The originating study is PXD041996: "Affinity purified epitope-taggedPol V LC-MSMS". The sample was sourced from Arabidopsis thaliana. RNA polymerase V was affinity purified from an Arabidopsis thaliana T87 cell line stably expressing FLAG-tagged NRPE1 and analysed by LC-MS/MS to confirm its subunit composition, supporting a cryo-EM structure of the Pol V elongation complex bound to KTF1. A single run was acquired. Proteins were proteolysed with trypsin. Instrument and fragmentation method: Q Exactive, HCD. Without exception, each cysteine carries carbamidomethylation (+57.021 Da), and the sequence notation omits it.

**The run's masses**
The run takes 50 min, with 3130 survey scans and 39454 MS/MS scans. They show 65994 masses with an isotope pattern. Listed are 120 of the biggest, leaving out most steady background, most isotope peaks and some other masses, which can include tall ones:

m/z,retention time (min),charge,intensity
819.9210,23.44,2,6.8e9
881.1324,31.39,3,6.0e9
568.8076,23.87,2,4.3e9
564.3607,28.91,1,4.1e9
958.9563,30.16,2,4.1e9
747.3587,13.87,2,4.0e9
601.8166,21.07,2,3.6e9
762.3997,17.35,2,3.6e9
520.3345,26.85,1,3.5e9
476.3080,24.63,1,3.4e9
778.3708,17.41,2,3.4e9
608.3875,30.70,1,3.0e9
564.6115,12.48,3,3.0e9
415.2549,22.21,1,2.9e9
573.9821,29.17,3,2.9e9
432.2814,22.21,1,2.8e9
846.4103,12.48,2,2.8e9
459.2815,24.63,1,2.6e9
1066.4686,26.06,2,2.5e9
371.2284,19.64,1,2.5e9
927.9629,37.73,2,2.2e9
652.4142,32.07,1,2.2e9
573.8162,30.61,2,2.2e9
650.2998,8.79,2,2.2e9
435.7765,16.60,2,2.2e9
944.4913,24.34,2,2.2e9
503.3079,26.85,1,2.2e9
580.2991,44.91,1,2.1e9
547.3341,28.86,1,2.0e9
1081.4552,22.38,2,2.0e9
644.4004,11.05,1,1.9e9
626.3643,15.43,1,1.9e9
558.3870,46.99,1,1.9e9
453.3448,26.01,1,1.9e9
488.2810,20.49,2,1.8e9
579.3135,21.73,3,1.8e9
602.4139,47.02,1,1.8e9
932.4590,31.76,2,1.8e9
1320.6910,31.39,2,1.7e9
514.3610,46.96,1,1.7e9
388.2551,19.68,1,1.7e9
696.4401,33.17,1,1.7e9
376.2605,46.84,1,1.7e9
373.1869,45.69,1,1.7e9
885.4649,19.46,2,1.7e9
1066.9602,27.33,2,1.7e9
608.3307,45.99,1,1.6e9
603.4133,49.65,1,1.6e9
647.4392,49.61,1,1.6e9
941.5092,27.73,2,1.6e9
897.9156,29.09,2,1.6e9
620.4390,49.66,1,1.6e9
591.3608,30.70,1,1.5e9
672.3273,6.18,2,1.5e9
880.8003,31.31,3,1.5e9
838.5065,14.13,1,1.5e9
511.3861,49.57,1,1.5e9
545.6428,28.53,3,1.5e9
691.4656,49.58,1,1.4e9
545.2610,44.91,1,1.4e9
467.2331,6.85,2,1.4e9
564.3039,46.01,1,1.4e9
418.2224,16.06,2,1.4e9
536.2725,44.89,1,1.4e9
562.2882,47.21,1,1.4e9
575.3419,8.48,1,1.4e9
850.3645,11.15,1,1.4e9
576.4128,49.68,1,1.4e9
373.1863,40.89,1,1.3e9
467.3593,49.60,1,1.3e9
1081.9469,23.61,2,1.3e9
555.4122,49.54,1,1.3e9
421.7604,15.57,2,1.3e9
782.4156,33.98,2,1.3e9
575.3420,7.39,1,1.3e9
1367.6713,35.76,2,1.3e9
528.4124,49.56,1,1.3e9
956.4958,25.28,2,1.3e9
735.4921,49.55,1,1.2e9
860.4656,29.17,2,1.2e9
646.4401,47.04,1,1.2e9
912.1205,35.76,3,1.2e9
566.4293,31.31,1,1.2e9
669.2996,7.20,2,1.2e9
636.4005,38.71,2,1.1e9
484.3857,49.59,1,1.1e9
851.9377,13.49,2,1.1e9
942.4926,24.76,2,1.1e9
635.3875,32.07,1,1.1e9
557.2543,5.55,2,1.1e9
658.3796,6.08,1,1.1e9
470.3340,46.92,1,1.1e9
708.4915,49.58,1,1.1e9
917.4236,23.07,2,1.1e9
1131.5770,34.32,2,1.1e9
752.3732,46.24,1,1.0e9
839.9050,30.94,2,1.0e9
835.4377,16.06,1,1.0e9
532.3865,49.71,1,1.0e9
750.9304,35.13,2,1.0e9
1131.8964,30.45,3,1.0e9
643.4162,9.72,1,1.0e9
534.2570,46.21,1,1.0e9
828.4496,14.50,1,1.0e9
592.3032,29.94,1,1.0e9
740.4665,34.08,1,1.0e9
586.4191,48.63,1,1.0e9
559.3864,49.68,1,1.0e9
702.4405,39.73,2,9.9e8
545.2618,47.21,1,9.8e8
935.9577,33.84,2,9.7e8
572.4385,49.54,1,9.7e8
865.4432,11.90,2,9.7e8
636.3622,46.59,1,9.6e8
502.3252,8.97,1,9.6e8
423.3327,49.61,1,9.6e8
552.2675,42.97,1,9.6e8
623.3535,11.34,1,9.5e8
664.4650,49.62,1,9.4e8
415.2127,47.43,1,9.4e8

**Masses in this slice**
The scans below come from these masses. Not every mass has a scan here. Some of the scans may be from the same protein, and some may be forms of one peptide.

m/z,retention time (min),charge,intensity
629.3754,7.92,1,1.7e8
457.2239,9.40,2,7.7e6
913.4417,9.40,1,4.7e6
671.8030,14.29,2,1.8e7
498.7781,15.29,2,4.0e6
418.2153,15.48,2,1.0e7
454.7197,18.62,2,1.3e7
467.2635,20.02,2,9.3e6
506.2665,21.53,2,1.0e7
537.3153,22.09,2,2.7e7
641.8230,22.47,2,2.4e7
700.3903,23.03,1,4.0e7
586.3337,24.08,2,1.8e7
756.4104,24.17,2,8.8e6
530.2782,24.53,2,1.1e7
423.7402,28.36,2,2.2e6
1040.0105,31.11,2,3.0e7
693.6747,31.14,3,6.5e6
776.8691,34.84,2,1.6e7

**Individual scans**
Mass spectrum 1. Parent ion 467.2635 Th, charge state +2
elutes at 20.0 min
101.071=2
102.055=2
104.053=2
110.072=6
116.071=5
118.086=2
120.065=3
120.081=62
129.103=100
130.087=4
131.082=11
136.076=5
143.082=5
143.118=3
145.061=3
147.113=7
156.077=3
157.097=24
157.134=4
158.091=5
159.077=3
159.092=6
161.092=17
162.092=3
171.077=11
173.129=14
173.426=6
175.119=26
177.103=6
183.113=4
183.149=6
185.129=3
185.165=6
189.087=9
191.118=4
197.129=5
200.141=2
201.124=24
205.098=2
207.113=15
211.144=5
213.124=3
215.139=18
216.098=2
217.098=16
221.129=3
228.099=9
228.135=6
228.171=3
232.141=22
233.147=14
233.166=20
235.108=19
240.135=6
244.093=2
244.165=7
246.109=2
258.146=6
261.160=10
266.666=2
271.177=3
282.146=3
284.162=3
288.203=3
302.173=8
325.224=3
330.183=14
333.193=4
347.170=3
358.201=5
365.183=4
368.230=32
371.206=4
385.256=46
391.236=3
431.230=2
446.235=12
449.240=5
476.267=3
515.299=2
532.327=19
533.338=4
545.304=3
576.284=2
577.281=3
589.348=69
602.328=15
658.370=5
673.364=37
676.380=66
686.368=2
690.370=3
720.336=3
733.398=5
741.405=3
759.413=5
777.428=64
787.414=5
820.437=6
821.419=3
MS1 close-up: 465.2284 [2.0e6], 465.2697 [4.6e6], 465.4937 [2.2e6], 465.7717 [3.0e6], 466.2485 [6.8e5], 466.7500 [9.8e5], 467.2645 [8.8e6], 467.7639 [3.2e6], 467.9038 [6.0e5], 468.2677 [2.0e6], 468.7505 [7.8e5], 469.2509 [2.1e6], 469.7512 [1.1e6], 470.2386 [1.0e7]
Proposed sequence: GVTSGFPLR (confidence 0.99)
From: Multifunctional methyltransferase subunit TRM112 homolog A (TRM112A, Q8LFJ5)
Labelled peaks: Imm-F at 120.08, a2 at 129.10, int. SG at 145.06, b2 at 157.10, y1-NH3 at 158.09, int. TS-CO at 161.09, int. TS-H2O at 171.08, int. VT-CO at 173.13, y1 at 175.12, int. GF-CO at 177.10, int. VT-H2O at 183.11, int. PL-CO at 183.15, int. TS at 189.09, int. VT at 201.12, int. GF at 205.10, int. PL at 211.14, int. TSG-H2O at 228.10, b3-H2O at 240.14, int. TSG at 246.11, b3 at 258.15, y4 2+ at 266.67, y2-NH3 at 271.18, y2 at 288.20, y6-NH3 2+ at 330.18, y3-NH3 at 368.23, y3 at 385.26, y4-NH3 at 515.30, y4 at 532.33, y5 at 589.35, y6-H2O at 658.37, y6 at 676.38, b8 at 759.41, y7 at 777.43

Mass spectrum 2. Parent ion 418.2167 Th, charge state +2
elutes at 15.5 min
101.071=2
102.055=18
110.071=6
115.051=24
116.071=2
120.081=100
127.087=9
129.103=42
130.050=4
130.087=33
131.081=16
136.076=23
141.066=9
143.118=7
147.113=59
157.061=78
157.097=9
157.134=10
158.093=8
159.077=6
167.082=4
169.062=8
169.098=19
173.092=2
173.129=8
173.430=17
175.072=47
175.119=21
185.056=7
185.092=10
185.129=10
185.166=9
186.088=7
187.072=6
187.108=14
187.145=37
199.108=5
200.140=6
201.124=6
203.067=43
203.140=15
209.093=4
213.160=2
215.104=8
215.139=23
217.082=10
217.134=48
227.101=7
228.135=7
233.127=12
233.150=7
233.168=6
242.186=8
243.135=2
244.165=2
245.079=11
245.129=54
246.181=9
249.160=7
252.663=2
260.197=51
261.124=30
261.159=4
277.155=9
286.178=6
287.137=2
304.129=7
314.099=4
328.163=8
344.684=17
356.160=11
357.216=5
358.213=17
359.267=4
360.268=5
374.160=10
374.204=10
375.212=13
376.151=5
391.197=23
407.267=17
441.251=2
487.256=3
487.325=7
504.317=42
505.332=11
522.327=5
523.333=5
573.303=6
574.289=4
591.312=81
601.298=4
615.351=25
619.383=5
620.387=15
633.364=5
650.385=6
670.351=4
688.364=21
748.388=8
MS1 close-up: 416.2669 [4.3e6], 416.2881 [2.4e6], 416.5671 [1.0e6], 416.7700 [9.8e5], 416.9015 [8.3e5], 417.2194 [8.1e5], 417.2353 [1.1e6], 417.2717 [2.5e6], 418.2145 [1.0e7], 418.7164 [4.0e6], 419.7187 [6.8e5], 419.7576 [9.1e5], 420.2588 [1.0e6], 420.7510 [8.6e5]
Proposed sequence: SDEPFLK (confidence 0.99)
From: Multifunctional methyltransferase subunit TRM112 homolog A (TRM112A, Q8LFJ5)
Labelled peaks: Imm-E at 102.06, Imm-F at 120.08, y1-H2O at 129.10, y1-NH3 at 130.09, y1 at 147.11, a2 at 175.07, b2-H2O at 185.06, b2 at 203.07, y2-H2O at 242.19, y4 2+ at 252.66, y2 at 260.20, b3-H2O at 314.10, int. PFL at 358.21, y3 at 407.27, int. EPFL at 487.26, y4 at 504.32, y5-H2O at 615.35, y5 at 633.36, y6 at 748.39

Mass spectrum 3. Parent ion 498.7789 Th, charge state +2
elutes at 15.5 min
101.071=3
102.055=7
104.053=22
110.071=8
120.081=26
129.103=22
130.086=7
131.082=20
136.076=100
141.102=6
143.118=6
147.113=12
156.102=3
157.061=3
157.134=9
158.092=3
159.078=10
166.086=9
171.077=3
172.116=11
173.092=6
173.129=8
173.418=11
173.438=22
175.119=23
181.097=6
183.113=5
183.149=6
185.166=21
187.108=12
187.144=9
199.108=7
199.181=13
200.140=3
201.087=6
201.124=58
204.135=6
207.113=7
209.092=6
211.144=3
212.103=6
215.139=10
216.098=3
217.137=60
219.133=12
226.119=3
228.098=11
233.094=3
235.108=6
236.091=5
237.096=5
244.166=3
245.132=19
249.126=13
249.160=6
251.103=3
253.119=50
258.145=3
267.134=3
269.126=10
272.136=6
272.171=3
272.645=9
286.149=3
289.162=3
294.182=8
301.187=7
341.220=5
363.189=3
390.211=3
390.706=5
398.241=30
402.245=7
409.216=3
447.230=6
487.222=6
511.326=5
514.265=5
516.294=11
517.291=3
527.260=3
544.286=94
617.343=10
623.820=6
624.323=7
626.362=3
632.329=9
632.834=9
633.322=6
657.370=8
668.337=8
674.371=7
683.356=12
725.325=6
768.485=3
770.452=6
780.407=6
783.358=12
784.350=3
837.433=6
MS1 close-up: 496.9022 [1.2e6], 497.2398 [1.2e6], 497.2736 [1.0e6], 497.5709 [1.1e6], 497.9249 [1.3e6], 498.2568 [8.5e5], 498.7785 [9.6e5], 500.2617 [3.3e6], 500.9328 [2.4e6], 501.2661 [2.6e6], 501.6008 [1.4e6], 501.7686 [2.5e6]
Proposed sequence: EPIIPGTNR (confidence 0.99)
From: Arogenate dehydratase/prephenate dehydratase 2, chloroplastic (ADT2, Q9SSE7)
Labelled peaks: a1 at 102.06, y1-NH3 at 158.09, y1 at 175.12, a2 at 199.11, b2-H2O at 209.09, y2-NH3 at 272.14, y5 2+ at 272.65, y2 at 289.16, y3 at 390.21, y4 at 447.23, y5-NH3 at 527.26, y5 at 544.29, y6 at 657.37, y7 at 770.45

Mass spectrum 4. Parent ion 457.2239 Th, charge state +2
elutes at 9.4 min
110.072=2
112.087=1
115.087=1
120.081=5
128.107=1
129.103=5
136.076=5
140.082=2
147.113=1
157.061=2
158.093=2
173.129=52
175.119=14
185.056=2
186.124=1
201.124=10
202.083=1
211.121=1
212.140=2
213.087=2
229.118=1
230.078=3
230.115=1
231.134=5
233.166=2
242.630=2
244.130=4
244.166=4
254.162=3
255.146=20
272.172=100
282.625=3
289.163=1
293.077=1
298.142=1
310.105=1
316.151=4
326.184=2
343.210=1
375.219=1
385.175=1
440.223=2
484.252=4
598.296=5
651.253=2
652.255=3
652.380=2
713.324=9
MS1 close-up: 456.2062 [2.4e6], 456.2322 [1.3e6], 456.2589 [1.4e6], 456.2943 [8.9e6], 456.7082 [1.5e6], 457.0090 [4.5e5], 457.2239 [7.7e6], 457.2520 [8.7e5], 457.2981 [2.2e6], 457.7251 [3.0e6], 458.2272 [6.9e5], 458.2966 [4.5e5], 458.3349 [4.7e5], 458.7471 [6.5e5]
Proposed sequence: SLDNPDPR (confidence 0.95)
From: DUF3700 domain-containing protein (At5g43830, A0A178U6D3)
Labelled peaks: Imm-R-NH3 at 112.09, y1-NH3 at 158.09, a2 at 173.13, y1 at 175.12, b2 at 201.12, int. DN-CO at 202.08, int. PD at 213.09, int. LD at 229.12, int. DN at 230.08, y4 2+ at 242.63, y2-H2O at 254.16, y2-NH3 at 255.15, y2 at 272.17, b3-H2O at 298.14, b3 at 316.15, y4 at 484.25, y5 at 598.30, y6 at 713.32

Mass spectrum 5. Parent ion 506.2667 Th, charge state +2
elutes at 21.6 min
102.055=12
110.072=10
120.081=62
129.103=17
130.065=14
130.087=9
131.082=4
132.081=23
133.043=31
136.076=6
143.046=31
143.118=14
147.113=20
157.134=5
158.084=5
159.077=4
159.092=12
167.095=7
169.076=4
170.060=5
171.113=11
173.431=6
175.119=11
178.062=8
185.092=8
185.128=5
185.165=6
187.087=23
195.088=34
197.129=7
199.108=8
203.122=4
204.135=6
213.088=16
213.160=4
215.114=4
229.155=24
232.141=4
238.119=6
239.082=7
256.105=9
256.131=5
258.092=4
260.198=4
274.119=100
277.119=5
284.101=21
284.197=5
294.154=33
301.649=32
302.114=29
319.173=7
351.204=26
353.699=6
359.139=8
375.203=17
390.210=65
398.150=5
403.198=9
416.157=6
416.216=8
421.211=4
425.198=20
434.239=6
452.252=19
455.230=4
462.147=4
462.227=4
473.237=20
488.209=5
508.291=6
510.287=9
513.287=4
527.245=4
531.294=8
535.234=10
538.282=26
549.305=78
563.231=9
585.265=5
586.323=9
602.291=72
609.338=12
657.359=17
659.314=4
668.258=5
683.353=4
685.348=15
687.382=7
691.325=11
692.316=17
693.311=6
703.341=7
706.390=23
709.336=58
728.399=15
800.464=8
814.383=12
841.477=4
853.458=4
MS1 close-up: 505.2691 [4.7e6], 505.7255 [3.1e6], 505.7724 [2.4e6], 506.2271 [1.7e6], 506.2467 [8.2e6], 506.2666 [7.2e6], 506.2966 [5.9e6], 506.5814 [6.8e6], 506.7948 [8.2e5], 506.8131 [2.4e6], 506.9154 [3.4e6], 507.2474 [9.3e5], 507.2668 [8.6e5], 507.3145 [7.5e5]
Proposed sequence: GTFPTYLGR (confidence 0.75)
From: Pectinesterase 2 (PME2, Q42534), if the peptide is right
Labelled peaks: Imm-F at 120.08, a2 at 131.08, Imm-Y at 136.08, b2 at 159.08, y1 at 175.12, y2-NH3 at 215.11, y2 at 232.14, y6 2+ at 353.70, a4 at 375.20, b4 at 403.20, y4 at 508.29, y5 at 609.34, y6 at 706.39, y7 at 853.46

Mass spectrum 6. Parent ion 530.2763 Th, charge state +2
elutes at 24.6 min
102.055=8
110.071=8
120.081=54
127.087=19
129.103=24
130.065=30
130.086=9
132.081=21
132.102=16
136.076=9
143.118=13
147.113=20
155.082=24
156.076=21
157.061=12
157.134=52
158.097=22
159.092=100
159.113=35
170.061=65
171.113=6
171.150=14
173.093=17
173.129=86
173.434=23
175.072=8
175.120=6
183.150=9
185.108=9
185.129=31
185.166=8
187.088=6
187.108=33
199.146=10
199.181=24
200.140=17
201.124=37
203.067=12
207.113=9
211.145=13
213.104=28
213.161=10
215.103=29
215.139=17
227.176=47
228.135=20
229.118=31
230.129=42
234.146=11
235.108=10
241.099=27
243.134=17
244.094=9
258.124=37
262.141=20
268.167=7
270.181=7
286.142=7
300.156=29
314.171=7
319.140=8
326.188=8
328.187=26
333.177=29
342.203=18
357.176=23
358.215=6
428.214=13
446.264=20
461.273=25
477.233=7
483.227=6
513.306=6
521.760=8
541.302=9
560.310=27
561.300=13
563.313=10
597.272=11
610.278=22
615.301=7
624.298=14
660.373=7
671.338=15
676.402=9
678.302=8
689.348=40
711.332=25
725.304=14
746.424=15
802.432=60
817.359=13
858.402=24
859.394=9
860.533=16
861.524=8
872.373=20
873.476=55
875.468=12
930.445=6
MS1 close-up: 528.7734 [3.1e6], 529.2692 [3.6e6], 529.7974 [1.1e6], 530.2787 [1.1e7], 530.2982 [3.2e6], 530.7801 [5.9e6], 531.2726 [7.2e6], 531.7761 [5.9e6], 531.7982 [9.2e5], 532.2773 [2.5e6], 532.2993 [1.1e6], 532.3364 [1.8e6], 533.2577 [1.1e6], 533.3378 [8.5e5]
Proposed sequence: WAIENLADK (confidence 0.99)
From: hypothetical protein (AXX17_At3g48390, A0A384LEC5)
Labelled peaks: Imm-E at 102.06, y1-H2O at 129.10, y1-NH3 at 130.09, y1 at 147.11, Imm-W at 159.09, a2 at 230.13, b2 at 258.12, y2 at 262.14, int. LAD at 300.16, int. AIE at 314.17, y3 at 333.18, int. IEN at 357.18, int. AIEN at 428.21, y4 at 446.26, precursor-NH3 2+ at 521.76, y5 at 560.31, b5-NH3 at 597.27, y6-H2O at 671.34, y6 at 689.35, y7 at 802.43, y8 at 873.48

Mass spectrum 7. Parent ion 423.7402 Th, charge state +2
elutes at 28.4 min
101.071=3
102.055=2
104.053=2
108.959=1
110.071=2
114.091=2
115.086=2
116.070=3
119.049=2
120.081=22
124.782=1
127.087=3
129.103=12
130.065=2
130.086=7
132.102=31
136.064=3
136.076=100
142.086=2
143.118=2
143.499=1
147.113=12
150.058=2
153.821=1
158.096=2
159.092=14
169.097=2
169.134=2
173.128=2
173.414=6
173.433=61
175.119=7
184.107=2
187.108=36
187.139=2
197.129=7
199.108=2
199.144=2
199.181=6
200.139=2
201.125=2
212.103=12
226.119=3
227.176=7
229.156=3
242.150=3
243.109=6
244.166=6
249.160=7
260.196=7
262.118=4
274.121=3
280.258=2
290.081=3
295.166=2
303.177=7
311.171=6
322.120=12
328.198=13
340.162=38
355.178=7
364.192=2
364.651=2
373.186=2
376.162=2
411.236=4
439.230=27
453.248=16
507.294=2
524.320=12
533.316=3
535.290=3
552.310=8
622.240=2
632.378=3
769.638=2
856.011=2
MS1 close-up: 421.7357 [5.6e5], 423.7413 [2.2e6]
Proposed sequence: VPNQLYL (confidence 0.95)
From: Assimilatory sulfite reductase (ferredoxin), chloroplastic (SIR, Q9LZ66)
Labelled peaks: Imm-Q at 101.07, y1-H2O at 114.09, y1 at 132.10, Imm-Y at 136.08, a2 at 169.13, b2 at 197.13, y2 at 295.17, b3 at 311.17, int. PNQ at 340.16, a4 at 411.24, b4 at 439.23, int. PNQL at 453.25, a5 at 524.32, b5-NH3 at 535.29, b5 at 552.31

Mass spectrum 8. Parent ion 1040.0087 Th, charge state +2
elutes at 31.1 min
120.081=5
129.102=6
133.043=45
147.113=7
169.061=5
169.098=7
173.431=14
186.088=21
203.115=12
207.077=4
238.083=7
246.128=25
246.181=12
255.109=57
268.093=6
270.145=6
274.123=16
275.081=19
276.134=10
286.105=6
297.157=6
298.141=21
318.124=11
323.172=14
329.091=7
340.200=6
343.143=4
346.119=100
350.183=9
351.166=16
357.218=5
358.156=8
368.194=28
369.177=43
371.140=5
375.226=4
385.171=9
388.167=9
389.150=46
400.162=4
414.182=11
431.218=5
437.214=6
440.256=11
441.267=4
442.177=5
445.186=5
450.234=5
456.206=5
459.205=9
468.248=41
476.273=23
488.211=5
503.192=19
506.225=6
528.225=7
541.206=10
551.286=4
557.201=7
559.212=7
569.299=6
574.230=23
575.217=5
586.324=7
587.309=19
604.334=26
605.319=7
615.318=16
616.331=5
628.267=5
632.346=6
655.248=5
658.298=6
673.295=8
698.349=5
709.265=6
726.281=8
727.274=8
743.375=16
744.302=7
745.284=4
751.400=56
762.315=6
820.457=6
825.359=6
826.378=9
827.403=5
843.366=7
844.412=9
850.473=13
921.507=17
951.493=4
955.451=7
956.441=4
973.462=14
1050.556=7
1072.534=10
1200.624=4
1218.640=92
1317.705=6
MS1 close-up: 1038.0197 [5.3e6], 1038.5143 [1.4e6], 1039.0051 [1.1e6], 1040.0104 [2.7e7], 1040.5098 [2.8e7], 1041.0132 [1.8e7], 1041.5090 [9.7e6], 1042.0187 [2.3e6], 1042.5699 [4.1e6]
Proposed sequence: ANCIDSTVPAEAVFQTEVK (confidence 0.99)
From: rRNA 2'-O-methyltransferase fibrillarin 2 (FIB2, Q94AH9)
Labelled peaks: Imm-F at 120.08, y1-H2O at 129.10, Imm-C(cam) at 133.04, y1 at 147.11, b2-NH3 at 169.06, b2 at 186.09, y2 at 246.18, int. PAE at 298.14, a3 at 318.12, b3-NH3 at 329.09, b3 at 346.12, y3-H2O at 357.22, int. PAEA at 369.18, y3 at 375.23, int. NCI at 388.17, int. CID at 389.15, b4-NH3 at 442.18, b4 at 459.21, int. PAEAV at 468.25, y4 at 476.27, int. NCID at 503.19, int. FQTE at 506.23, b5-NH3 at 557.20, b5 at 574.23, y5-H2O at 586.32, y5-NH3 at 587.31, y5 at 604.33, int. PAEAVF at 615.32, b7-H2O at 744.30, b7-NH3 at 745.28, y6 at 751.40, b7 at 762.32, b8-H2O at 843.37, y7 at 850.47, y8 at 921.51, y9 at 1050.56, y11-H2O at 1200.62, y11 at 1218.64, y12 at 1317.71

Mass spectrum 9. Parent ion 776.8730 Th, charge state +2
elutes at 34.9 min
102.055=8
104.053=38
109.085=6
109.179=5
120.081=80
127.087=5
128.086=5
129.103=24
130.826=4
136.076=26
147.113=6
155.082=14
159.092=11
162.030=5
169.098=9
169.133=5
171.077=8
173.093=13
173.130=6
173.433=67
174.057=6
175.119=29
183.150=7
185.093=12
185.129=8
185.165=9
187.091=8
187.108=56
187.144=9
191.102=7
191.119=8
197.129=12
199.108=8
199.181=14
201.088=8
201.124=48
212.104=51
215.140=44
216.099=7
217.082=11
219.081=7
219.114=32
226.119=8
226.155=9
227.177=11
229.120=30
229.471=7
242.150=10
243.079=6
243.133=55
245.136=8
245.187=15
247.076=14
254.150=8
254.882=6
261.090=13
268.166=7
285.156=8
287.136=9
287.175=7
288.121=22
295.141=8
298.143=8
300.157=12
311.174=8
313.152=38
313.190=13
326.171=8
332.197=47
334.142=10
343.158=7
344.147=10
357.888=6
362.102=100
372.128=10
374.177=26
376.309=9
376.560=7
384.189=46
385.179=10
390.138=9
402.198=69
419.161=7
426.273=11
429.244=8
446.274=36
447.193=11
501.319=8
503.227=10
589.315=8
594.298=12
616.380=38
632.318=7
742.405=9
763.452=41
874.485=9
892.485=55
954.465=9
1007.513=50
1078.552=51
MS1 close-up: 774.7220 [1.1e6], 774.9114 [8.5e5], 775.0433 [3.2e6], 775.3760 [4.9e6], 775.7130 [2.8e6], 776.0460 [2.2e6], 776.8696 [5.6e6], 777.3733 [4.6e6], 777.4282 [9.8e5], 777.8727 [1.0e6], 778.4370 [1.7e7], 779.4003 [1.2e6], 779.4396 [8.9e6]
Proposed sequence: MDDLADEFGIGTLR (confidence 0.99)
From: Assimilatory sulfite reductase (ferredoxin), chloroplastic (SIR, Q9LZ66)
Labelled peaks: Imm-E at 102.06, Imm-M at 104.05, Imm-F at 120.08, y1 at 175.12, a2 at 219.08, b2 at 247.08, int. DLA at 300.16, int. EFG at 334.14, int. DDL at 344.15, b3 at 362.10, y4-NH3 at 429.24, y4 at 446.27, y6 at 616.38, y7 at 763.45, y8-H2O at 874.49, y8 at 892.49, y9 at 1007.51, y10 at 1078.55

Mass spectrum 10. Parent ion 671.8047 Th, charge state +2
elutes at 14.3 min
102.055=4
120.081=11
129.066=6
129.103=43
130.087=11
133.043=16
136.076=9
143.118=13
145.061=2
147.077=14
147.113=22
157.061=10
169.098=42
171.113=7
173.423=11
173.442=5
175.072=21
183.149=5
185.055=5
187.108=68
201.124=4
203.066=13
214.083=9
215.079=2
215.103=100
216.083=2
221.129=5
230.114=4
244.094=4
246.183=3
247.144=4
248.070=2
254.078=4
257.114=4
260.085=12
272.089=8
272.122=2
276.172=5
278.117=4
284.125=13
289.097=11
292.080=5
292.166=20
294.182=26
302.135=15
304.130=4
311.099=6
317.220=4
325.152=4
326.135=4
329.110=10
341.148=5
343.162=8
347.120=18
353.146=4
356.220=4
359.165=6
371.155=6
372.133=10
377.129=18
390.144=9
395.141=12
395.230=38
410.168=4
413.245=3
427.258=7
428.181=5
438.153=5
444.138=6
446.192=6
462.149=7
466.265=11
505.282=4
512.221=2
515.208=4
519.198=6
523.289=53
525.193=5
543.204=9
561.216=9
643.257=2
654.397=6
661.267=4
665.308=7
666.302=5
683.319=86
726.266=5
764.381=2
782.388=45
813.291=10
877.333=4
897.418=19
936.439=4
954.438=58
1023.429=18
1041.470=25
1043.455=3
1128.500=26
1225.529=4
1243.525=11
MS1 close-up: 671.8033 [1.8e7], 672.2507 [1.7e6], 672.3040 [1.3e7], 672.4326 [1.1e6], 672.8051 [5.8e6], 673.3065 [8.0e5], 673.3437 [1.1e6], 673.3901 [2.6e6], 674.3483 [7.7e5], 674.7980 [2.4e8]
Proposed sequence: VDSSGDVCGATFK (confidence 0.99)
From: DUF3700 domain-containing protein (At5g43830, A0A178U6D3)
Labelled peaks: Imm-F at 120.08, int. GA at 129.07, y1-H2O at 129.10, y1-NH3 at 130.09, Imm-C(cam) at 133.04, int. SG at 145.06, int. SS-CO at 147.08, y1 at 147.11, int. SS-H2O at 157.06, int. SS at 175.07, int. DS-H2O at 185.06, a2 at 187.11, int. DS at 203.07, b2 at 215.10, int. GAT at 230.11, int. GDV at 272.12, y2-H2O at 276.17, b3-H2O at 284.13, int. CGA at 289.10, y2 at 294.18, b3 at 302.14, int. DSSG at 347.12, b4-H2O at 371.16, int. CGAT at 390.14, y3 at 395.23, b5-H2O at 428.18, b5 at 446.19, y4 at 466.27, y5-H2O at 505.28, y5 at 523.29, b6-H2O at 543.20, b6 at 561.22, y6-H2O at 665.31, y6 at 683.32, y7-H2O at 764.38, y7 at 782.39, b9 at 877.33, y8 at 897.42, y9 at 954.44, y10 at 1041.47, y11 at 1128.50, y12-H2O at 1225.53, y12 at 1243.53

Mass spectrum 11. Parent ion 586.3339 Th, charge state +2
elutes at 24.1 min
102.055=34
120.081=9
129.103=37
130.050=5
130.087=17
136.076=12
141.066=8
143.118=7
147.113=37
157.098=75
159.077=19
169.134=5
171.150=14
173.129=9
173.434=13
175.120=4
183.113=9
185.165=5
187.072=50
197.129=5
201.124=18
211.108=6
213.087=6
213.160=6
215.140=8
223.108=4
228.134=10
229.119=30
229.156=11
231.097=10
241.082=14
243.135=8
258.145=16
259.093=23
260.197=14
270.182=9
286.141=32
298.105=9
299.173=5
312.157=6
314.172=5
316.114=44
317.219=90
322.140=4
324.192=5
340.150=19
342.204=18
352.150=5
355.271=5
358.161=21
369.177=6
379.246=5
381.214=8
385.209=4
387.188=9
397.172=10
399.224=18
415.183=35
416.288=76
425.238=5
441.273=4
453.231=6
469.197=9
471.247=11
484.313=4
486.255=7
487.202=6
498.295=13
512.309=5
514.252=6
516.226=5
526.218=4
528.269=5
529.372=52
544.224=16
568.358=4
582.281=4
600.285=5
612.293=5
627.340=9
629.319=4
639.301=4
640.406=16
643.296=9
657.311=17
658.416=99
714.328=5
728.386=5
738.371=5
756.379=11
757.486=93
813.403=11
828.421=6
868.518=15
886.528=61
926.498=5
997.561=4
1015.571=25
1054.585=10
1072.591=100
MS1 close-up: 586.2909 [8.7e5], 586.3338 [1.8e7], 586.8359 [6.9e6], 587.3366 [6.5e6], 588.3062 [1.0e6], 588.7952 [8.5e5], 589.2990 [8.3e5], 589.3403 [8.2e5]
Proposed sequence: EDIGEVVLLGK (confidence 0.70); alternatively EDIGEVLVLGK (confidence 0.20)
From: Protein tesmin/TSO1-like CXC 5 (TCX5, Q9SZD1), if the peptide is right
Labelled peaks (best match): a1 at 102.06, y1-H2O at 129.10, y1-NH3 at 130.09, y1 at 147.11, int. DIG at 286.14, y3 at 317.22, b3-H2O at 340.15, b3 at 358.16, y7 2+ at 379.25, int. GEVV at 385.21, a4 at 387.19, b4-H2O at 397.17, int. IGEV at 399.22, b4 at 415.18, int. EVVL at 441.27, b5-H2O at 526.22, y5 at 529.37, b5 at 544.22, b6 at 643.30, y7 at 757.49

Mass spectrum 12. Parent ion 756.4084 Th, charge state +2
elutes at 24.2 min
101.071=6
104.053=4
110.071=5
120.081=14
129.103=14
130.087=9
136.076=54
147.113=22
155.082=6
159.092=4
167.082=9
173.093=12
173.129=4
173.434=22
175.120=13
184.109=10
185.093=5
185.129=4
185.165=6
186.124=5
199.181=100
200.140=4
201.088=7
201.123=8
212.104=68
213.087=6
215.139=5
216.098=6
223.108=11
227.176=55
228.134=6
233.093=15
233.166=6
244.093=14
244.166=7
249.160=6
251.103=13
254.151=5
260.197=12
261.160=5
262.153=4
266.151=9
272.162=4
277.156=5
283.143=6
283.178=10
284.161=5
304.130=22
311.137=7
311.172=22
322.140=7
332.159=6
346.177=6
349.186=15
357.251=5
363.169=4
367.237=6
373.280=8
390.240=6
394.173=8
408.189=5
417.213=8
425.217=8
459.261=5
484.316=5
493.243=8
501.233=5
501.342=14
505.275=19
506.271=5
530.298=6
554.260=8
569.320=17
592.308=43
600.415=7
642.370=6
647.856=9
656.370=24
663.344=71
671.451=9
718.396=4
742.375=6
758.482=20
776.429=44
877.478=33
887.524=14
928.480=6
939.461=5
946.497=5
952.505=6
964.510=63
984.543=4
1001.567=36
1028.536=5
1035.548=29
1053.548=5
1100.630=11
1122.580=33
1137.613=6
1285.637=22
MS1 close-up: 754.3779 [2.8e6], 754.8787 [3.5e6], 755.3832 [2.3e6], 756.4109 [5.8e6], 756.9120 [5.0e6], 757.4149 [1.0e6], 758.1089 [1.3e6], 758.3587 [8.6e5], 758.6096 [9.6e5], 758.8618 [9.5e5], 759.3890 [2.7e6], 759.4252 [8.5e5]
Proposed sequence: EAPNVNESAVQLIK (confidence 0.99)
From: Assimilatory sulfite reductase (ferredoxin), chloroplastic (SIR, Q9LZ66)
Labelled peaks: Imm-Q at 101.07, y1-H2O at 129.10, y1-NH3 at 130.09, y1 at 147.11, a2 at 173.09, b2 at 201.09, y2 at 260.20, y3 at 373.28, b4-H2O at 394.17, y4-NH3 at 484.32, b5-H2O at 493.24, y4 at 501.34, y5 at 600.42, y12-NH3 2+ at 647.86, y12 2+ at 656.37, y6 at 671.45, y7 at 758.48, y8 at 887.52, y9-NH3 at 984.54, y9 at 1001.57, y10 at 1100.63

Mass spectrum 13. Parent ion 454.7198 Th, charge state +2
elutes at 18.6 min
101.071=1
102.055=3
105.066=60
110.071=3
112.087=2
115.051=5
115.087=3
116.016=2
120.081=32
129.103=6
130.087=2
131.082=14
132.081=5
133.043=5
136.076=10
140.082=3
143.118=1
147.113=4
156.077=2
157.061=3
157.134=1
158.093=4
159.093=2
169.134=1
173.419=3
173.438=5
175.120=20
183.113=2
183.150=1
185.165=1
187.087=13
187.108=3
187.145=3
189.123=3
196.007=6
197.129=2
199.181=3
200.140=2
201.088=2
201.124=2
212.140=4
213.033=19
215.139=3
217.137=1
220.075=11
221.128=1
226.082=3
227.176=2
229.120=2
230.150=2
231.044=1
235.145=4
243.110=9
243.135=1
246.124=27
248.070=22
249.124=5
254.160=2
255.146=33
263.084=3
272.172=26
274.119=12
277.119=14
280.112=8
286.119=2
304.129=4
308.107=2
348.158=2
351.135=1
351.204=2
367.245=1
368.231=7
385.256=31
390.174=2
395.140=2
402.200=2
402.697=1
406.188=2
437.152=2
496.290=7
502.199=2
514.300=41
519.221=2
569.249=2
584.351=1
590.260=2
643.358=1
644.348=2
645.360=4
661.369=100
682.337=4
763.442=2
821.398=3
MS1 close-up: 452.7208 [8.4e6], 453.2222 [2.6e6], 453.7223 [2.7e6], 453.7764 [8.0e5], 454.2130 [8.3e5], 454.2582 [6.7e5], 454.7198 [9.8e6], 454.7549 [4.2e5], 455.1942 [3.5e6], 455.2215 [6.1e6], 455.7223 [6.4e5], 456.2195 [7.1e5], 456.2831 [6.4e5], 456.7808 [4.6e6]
Proposed sequence: SCFELPR (confidence 0.99)
From: DC1 domain-containing protein (C24_LOCUS10793, A0A5S9X7M1)
Labelled peaks: Imm-E at 102.06, Imm-R-NH3 at 112.09, Imm-F at 120.08, Imm-C(cam) at 133.04, y1-NH3 at 158.09, y1 at 175.12, int. EL-CO at 215.14, a2 at 220.08, int. EL at 243.14, b2 at 248.07, int. FE-CO at 249.12, y2-H2O at 254.16, y2-NH3 at 255.15, y2 at 272.17, int. FE at 277.12, int. CF-CO at 280.11, int. CF at 308.11, y3-H2O at 367.25, y3-NH3 at 368.23, y3 at 385.26, b3 at 395.14, y6-H2O 2+ at 402.20, int. CFE at 437.15, y4-H2O at 496.29, y4 at 514.30, y5-H2O at 643.36, y5-NH3 at 644.35, y5 at 661.37, y6 at 821.40

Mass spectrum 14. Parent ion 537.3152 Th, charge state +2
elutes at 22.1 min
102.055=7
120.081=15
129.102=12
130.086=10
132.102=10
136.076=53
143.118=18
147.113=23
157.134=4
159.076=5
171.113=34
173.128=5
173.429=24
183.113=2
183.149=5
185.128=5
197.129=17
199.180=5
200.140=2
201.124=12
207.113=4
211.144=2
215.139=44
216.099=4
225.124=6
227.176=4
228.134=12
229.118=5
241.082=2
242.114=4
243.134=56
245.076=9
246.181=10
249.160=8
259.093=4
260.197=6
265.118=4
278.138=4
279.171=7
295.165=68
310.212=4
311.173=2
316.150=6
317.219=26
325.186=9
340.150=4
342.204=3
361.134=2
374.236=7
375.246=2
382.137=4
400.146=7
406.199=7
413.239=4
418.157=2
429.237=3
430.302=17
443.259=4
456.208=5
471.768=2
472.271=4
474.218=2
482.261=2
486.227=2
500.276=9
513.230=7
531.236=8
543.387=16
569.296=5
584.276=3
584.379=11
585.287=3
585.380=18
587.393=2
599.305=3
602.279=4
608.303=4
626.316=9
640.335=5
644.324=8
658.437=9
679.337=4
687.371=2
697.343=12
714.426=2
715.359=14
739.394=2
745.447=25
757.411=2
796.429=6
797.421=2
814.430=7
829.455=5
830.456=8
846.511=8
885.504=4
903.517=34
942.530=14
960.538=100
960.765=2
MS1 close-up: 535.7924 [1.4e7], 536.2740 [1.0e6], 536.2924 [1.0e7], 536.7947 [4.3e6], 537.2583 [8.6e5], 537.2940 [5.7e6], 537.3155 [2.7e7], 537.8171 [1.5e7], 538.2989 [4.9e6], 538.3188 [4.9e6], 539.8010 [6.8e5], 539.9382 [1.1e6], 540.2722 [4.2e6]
Proposed sequence: IGGTSDLLAVK (confidence 0.99)
From: Pectinesterase 2 (PME2, Q42534)
Labelled peaks: y1-H2O at 129.10, y1-NH3 at 130.09, a2 at 143.12, y1 at 147.11, b2 at 171.11, a3 at 200.14, int. GGT at 216.10, b3 at 228.13, y2 at 246.18, b4-H2O at 311.17, int. SDL at 316.15, y3 at 317.22, int. DLL at 342.20, int. GTSD at 361.13, int. DLLA at 413.24, int. SDLL at 429.24, y4 at 430.30, y9-H2O 2+ at 443.26, y10-H2O 2+ at 471.77, b6-H2O at 513.23, b6 at 531.24, y5 at 543.39, b7-H2O at 626.32, b7 at 644.32, b8-H2O at 739.39, y7 at 745.45, b8 at 757.41, y9-H2O at 885.50, y9 at 903.52, y10-H2O at 942.53, y10 at 960.54

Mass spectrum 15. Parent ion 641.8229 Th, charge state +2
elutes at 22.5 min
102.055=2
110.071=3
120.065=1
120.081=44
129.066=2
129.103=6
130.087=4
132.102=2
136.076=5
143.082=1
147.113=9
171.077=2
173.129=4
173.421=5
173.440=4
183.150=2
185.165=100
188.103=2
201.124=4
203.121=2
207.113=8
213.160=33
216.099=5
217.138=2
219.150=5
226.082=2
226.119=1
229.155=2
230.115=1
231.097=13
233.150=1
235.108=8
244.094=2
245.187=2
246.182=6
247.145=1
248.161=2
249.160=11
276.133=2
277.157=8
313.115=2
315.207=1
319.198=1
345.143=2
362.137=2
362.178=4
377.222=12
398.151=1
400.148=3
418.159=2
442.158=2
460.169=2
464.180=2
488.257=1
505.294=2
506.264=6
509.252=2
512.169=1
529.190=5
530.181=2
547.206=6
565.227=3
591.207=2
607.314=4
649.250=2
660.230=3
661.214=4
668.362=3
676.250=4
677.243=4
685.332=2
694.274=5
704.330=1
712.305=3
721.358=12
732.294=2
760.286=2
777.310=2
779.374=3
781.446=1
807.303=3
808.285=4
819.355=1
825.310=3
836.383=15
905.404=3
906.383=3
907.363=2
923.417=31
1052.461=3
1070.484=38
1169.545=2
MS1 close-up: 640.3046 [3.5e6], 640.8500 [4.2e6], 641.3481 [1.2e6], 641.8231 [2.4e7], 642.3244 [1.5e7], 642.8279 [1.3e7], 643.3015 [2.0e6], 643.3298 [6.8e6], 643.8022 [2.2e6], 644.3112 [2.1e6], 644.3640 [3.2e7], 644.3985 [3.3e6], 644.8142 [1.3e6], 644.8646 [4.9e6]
Proposed sequence: LVFSDNTEMVK (confidence 0.99)
From: DUF3700 domain-containing protein (At5g43830, A0A178U6D3)
Labelled peaks: Imm-E at 102.06, Imm-F at 120.08, y1-H2O at 129.10, y1-NH3 at 130.09, y1 at 147.11, a2 at 185.17, int. NT-CO at 188.10, int. FS-CO at 207.11, b2 at 213.16, int. NT at 216.10, int. VF-CO at 219.15, y2-NH3 at 229.16, int. TE at 231.10, int. FS at 235.11, y2 at 246.18, int. VF at 247.15, int. NTE at 345.14, int. TEM at 362.14, y3 at 377.22, int. SDNT at 418.16, int. DNTE at 460.17, int. FSDN at 464.18, y4-H2O at 488.26, y4 at 506.26, y5 at 607.31, y6-NH3 at 704.33, y6 at 721.36, y7-NH3 at 819.36, y7 at 836.38, y8-H2O at 905.40, y8-NH3 at 906.38, y8 at 923.42, y9 at 1070.48, y10 at 1169.55

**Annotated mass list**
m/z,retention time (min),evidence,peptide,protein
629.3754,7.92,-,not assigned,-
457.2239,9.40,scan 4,SLDNPDPR,DUF3700 domain-containing protein (A0A178U6D3)
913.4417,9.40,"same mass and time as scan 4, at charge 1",SLDNPDPR,DUF3700 domain-containing protein (A0A178U6D3)
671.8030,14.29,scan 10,VDSSGDVCGATFK,DUF3700 domain-containing protein (A0A178U6D3)
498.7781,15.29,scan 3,EPIIPGTNR,ADT2
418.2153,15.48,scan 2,SDEPFLK,TRM112A
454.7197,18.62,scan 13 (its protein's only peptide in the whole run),SCFELPR,DC1 domain-containing protein (A0A5S9X7M1) (rests on one peptide)
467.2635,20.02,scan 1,GVTSGFPLR,TRM112A
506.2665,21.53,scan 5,GTFPTYLGR (uncertain),"PME2, if the peptide is right"
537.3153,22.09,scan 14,IGGTSDLLAVK,PME2
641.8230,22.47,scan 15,LVFSDNTEMVK,DUF3700 domain-containing protein (A0A178U6D3)
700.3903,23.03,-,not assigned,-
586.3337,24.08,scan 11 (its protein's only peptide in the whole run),EDIGEVVLLGK (uncertain),"TCX5, if the peptide is right (rests on one peptide)"
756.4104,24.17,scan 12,EAPNVNESAVQLIK,SIR
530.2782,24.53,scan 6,WAIENLADK,hypothetical protein (A0A384LEC5)
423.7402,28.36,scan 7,VPNQLYL,SIR
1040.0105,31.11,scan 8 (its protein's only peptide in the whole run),ANCIDSTVPAEAVFQTEVK,FIB2 (rests on one peptide)
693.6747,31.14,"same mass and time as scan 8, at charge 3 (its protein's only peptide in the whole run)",ANCIDSTVPAEAVFQTEVK,FIB2 (rests on one peptide)
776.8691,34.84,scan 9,MDDLADEFGIGTLR,SIR

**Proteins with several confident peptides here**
- Scans 1 and 2: 2 peptides of Multifunctional methyltransferase subunit TRM112 homolog A (TRM112A, Q8LFJ5). These scans cover residues 15-23 and 77-83 of its 124 residues.
- Scans 4, 10 and 15: 3 peptides of DUF3700 domain-containing protein (At5g43830, A0A178U6D3). These scans cover residues 58-65, 166-176 and 214-226 of its 251 residues.
- Scans 7, 9 and 12: 3 peptides of Assimilatory sulfite reductase (ferredoxin), chloroplastic (SIR, Q9LZ66). These scans cover residues 98-111, 142-148 and 150-163 of its 642 residues.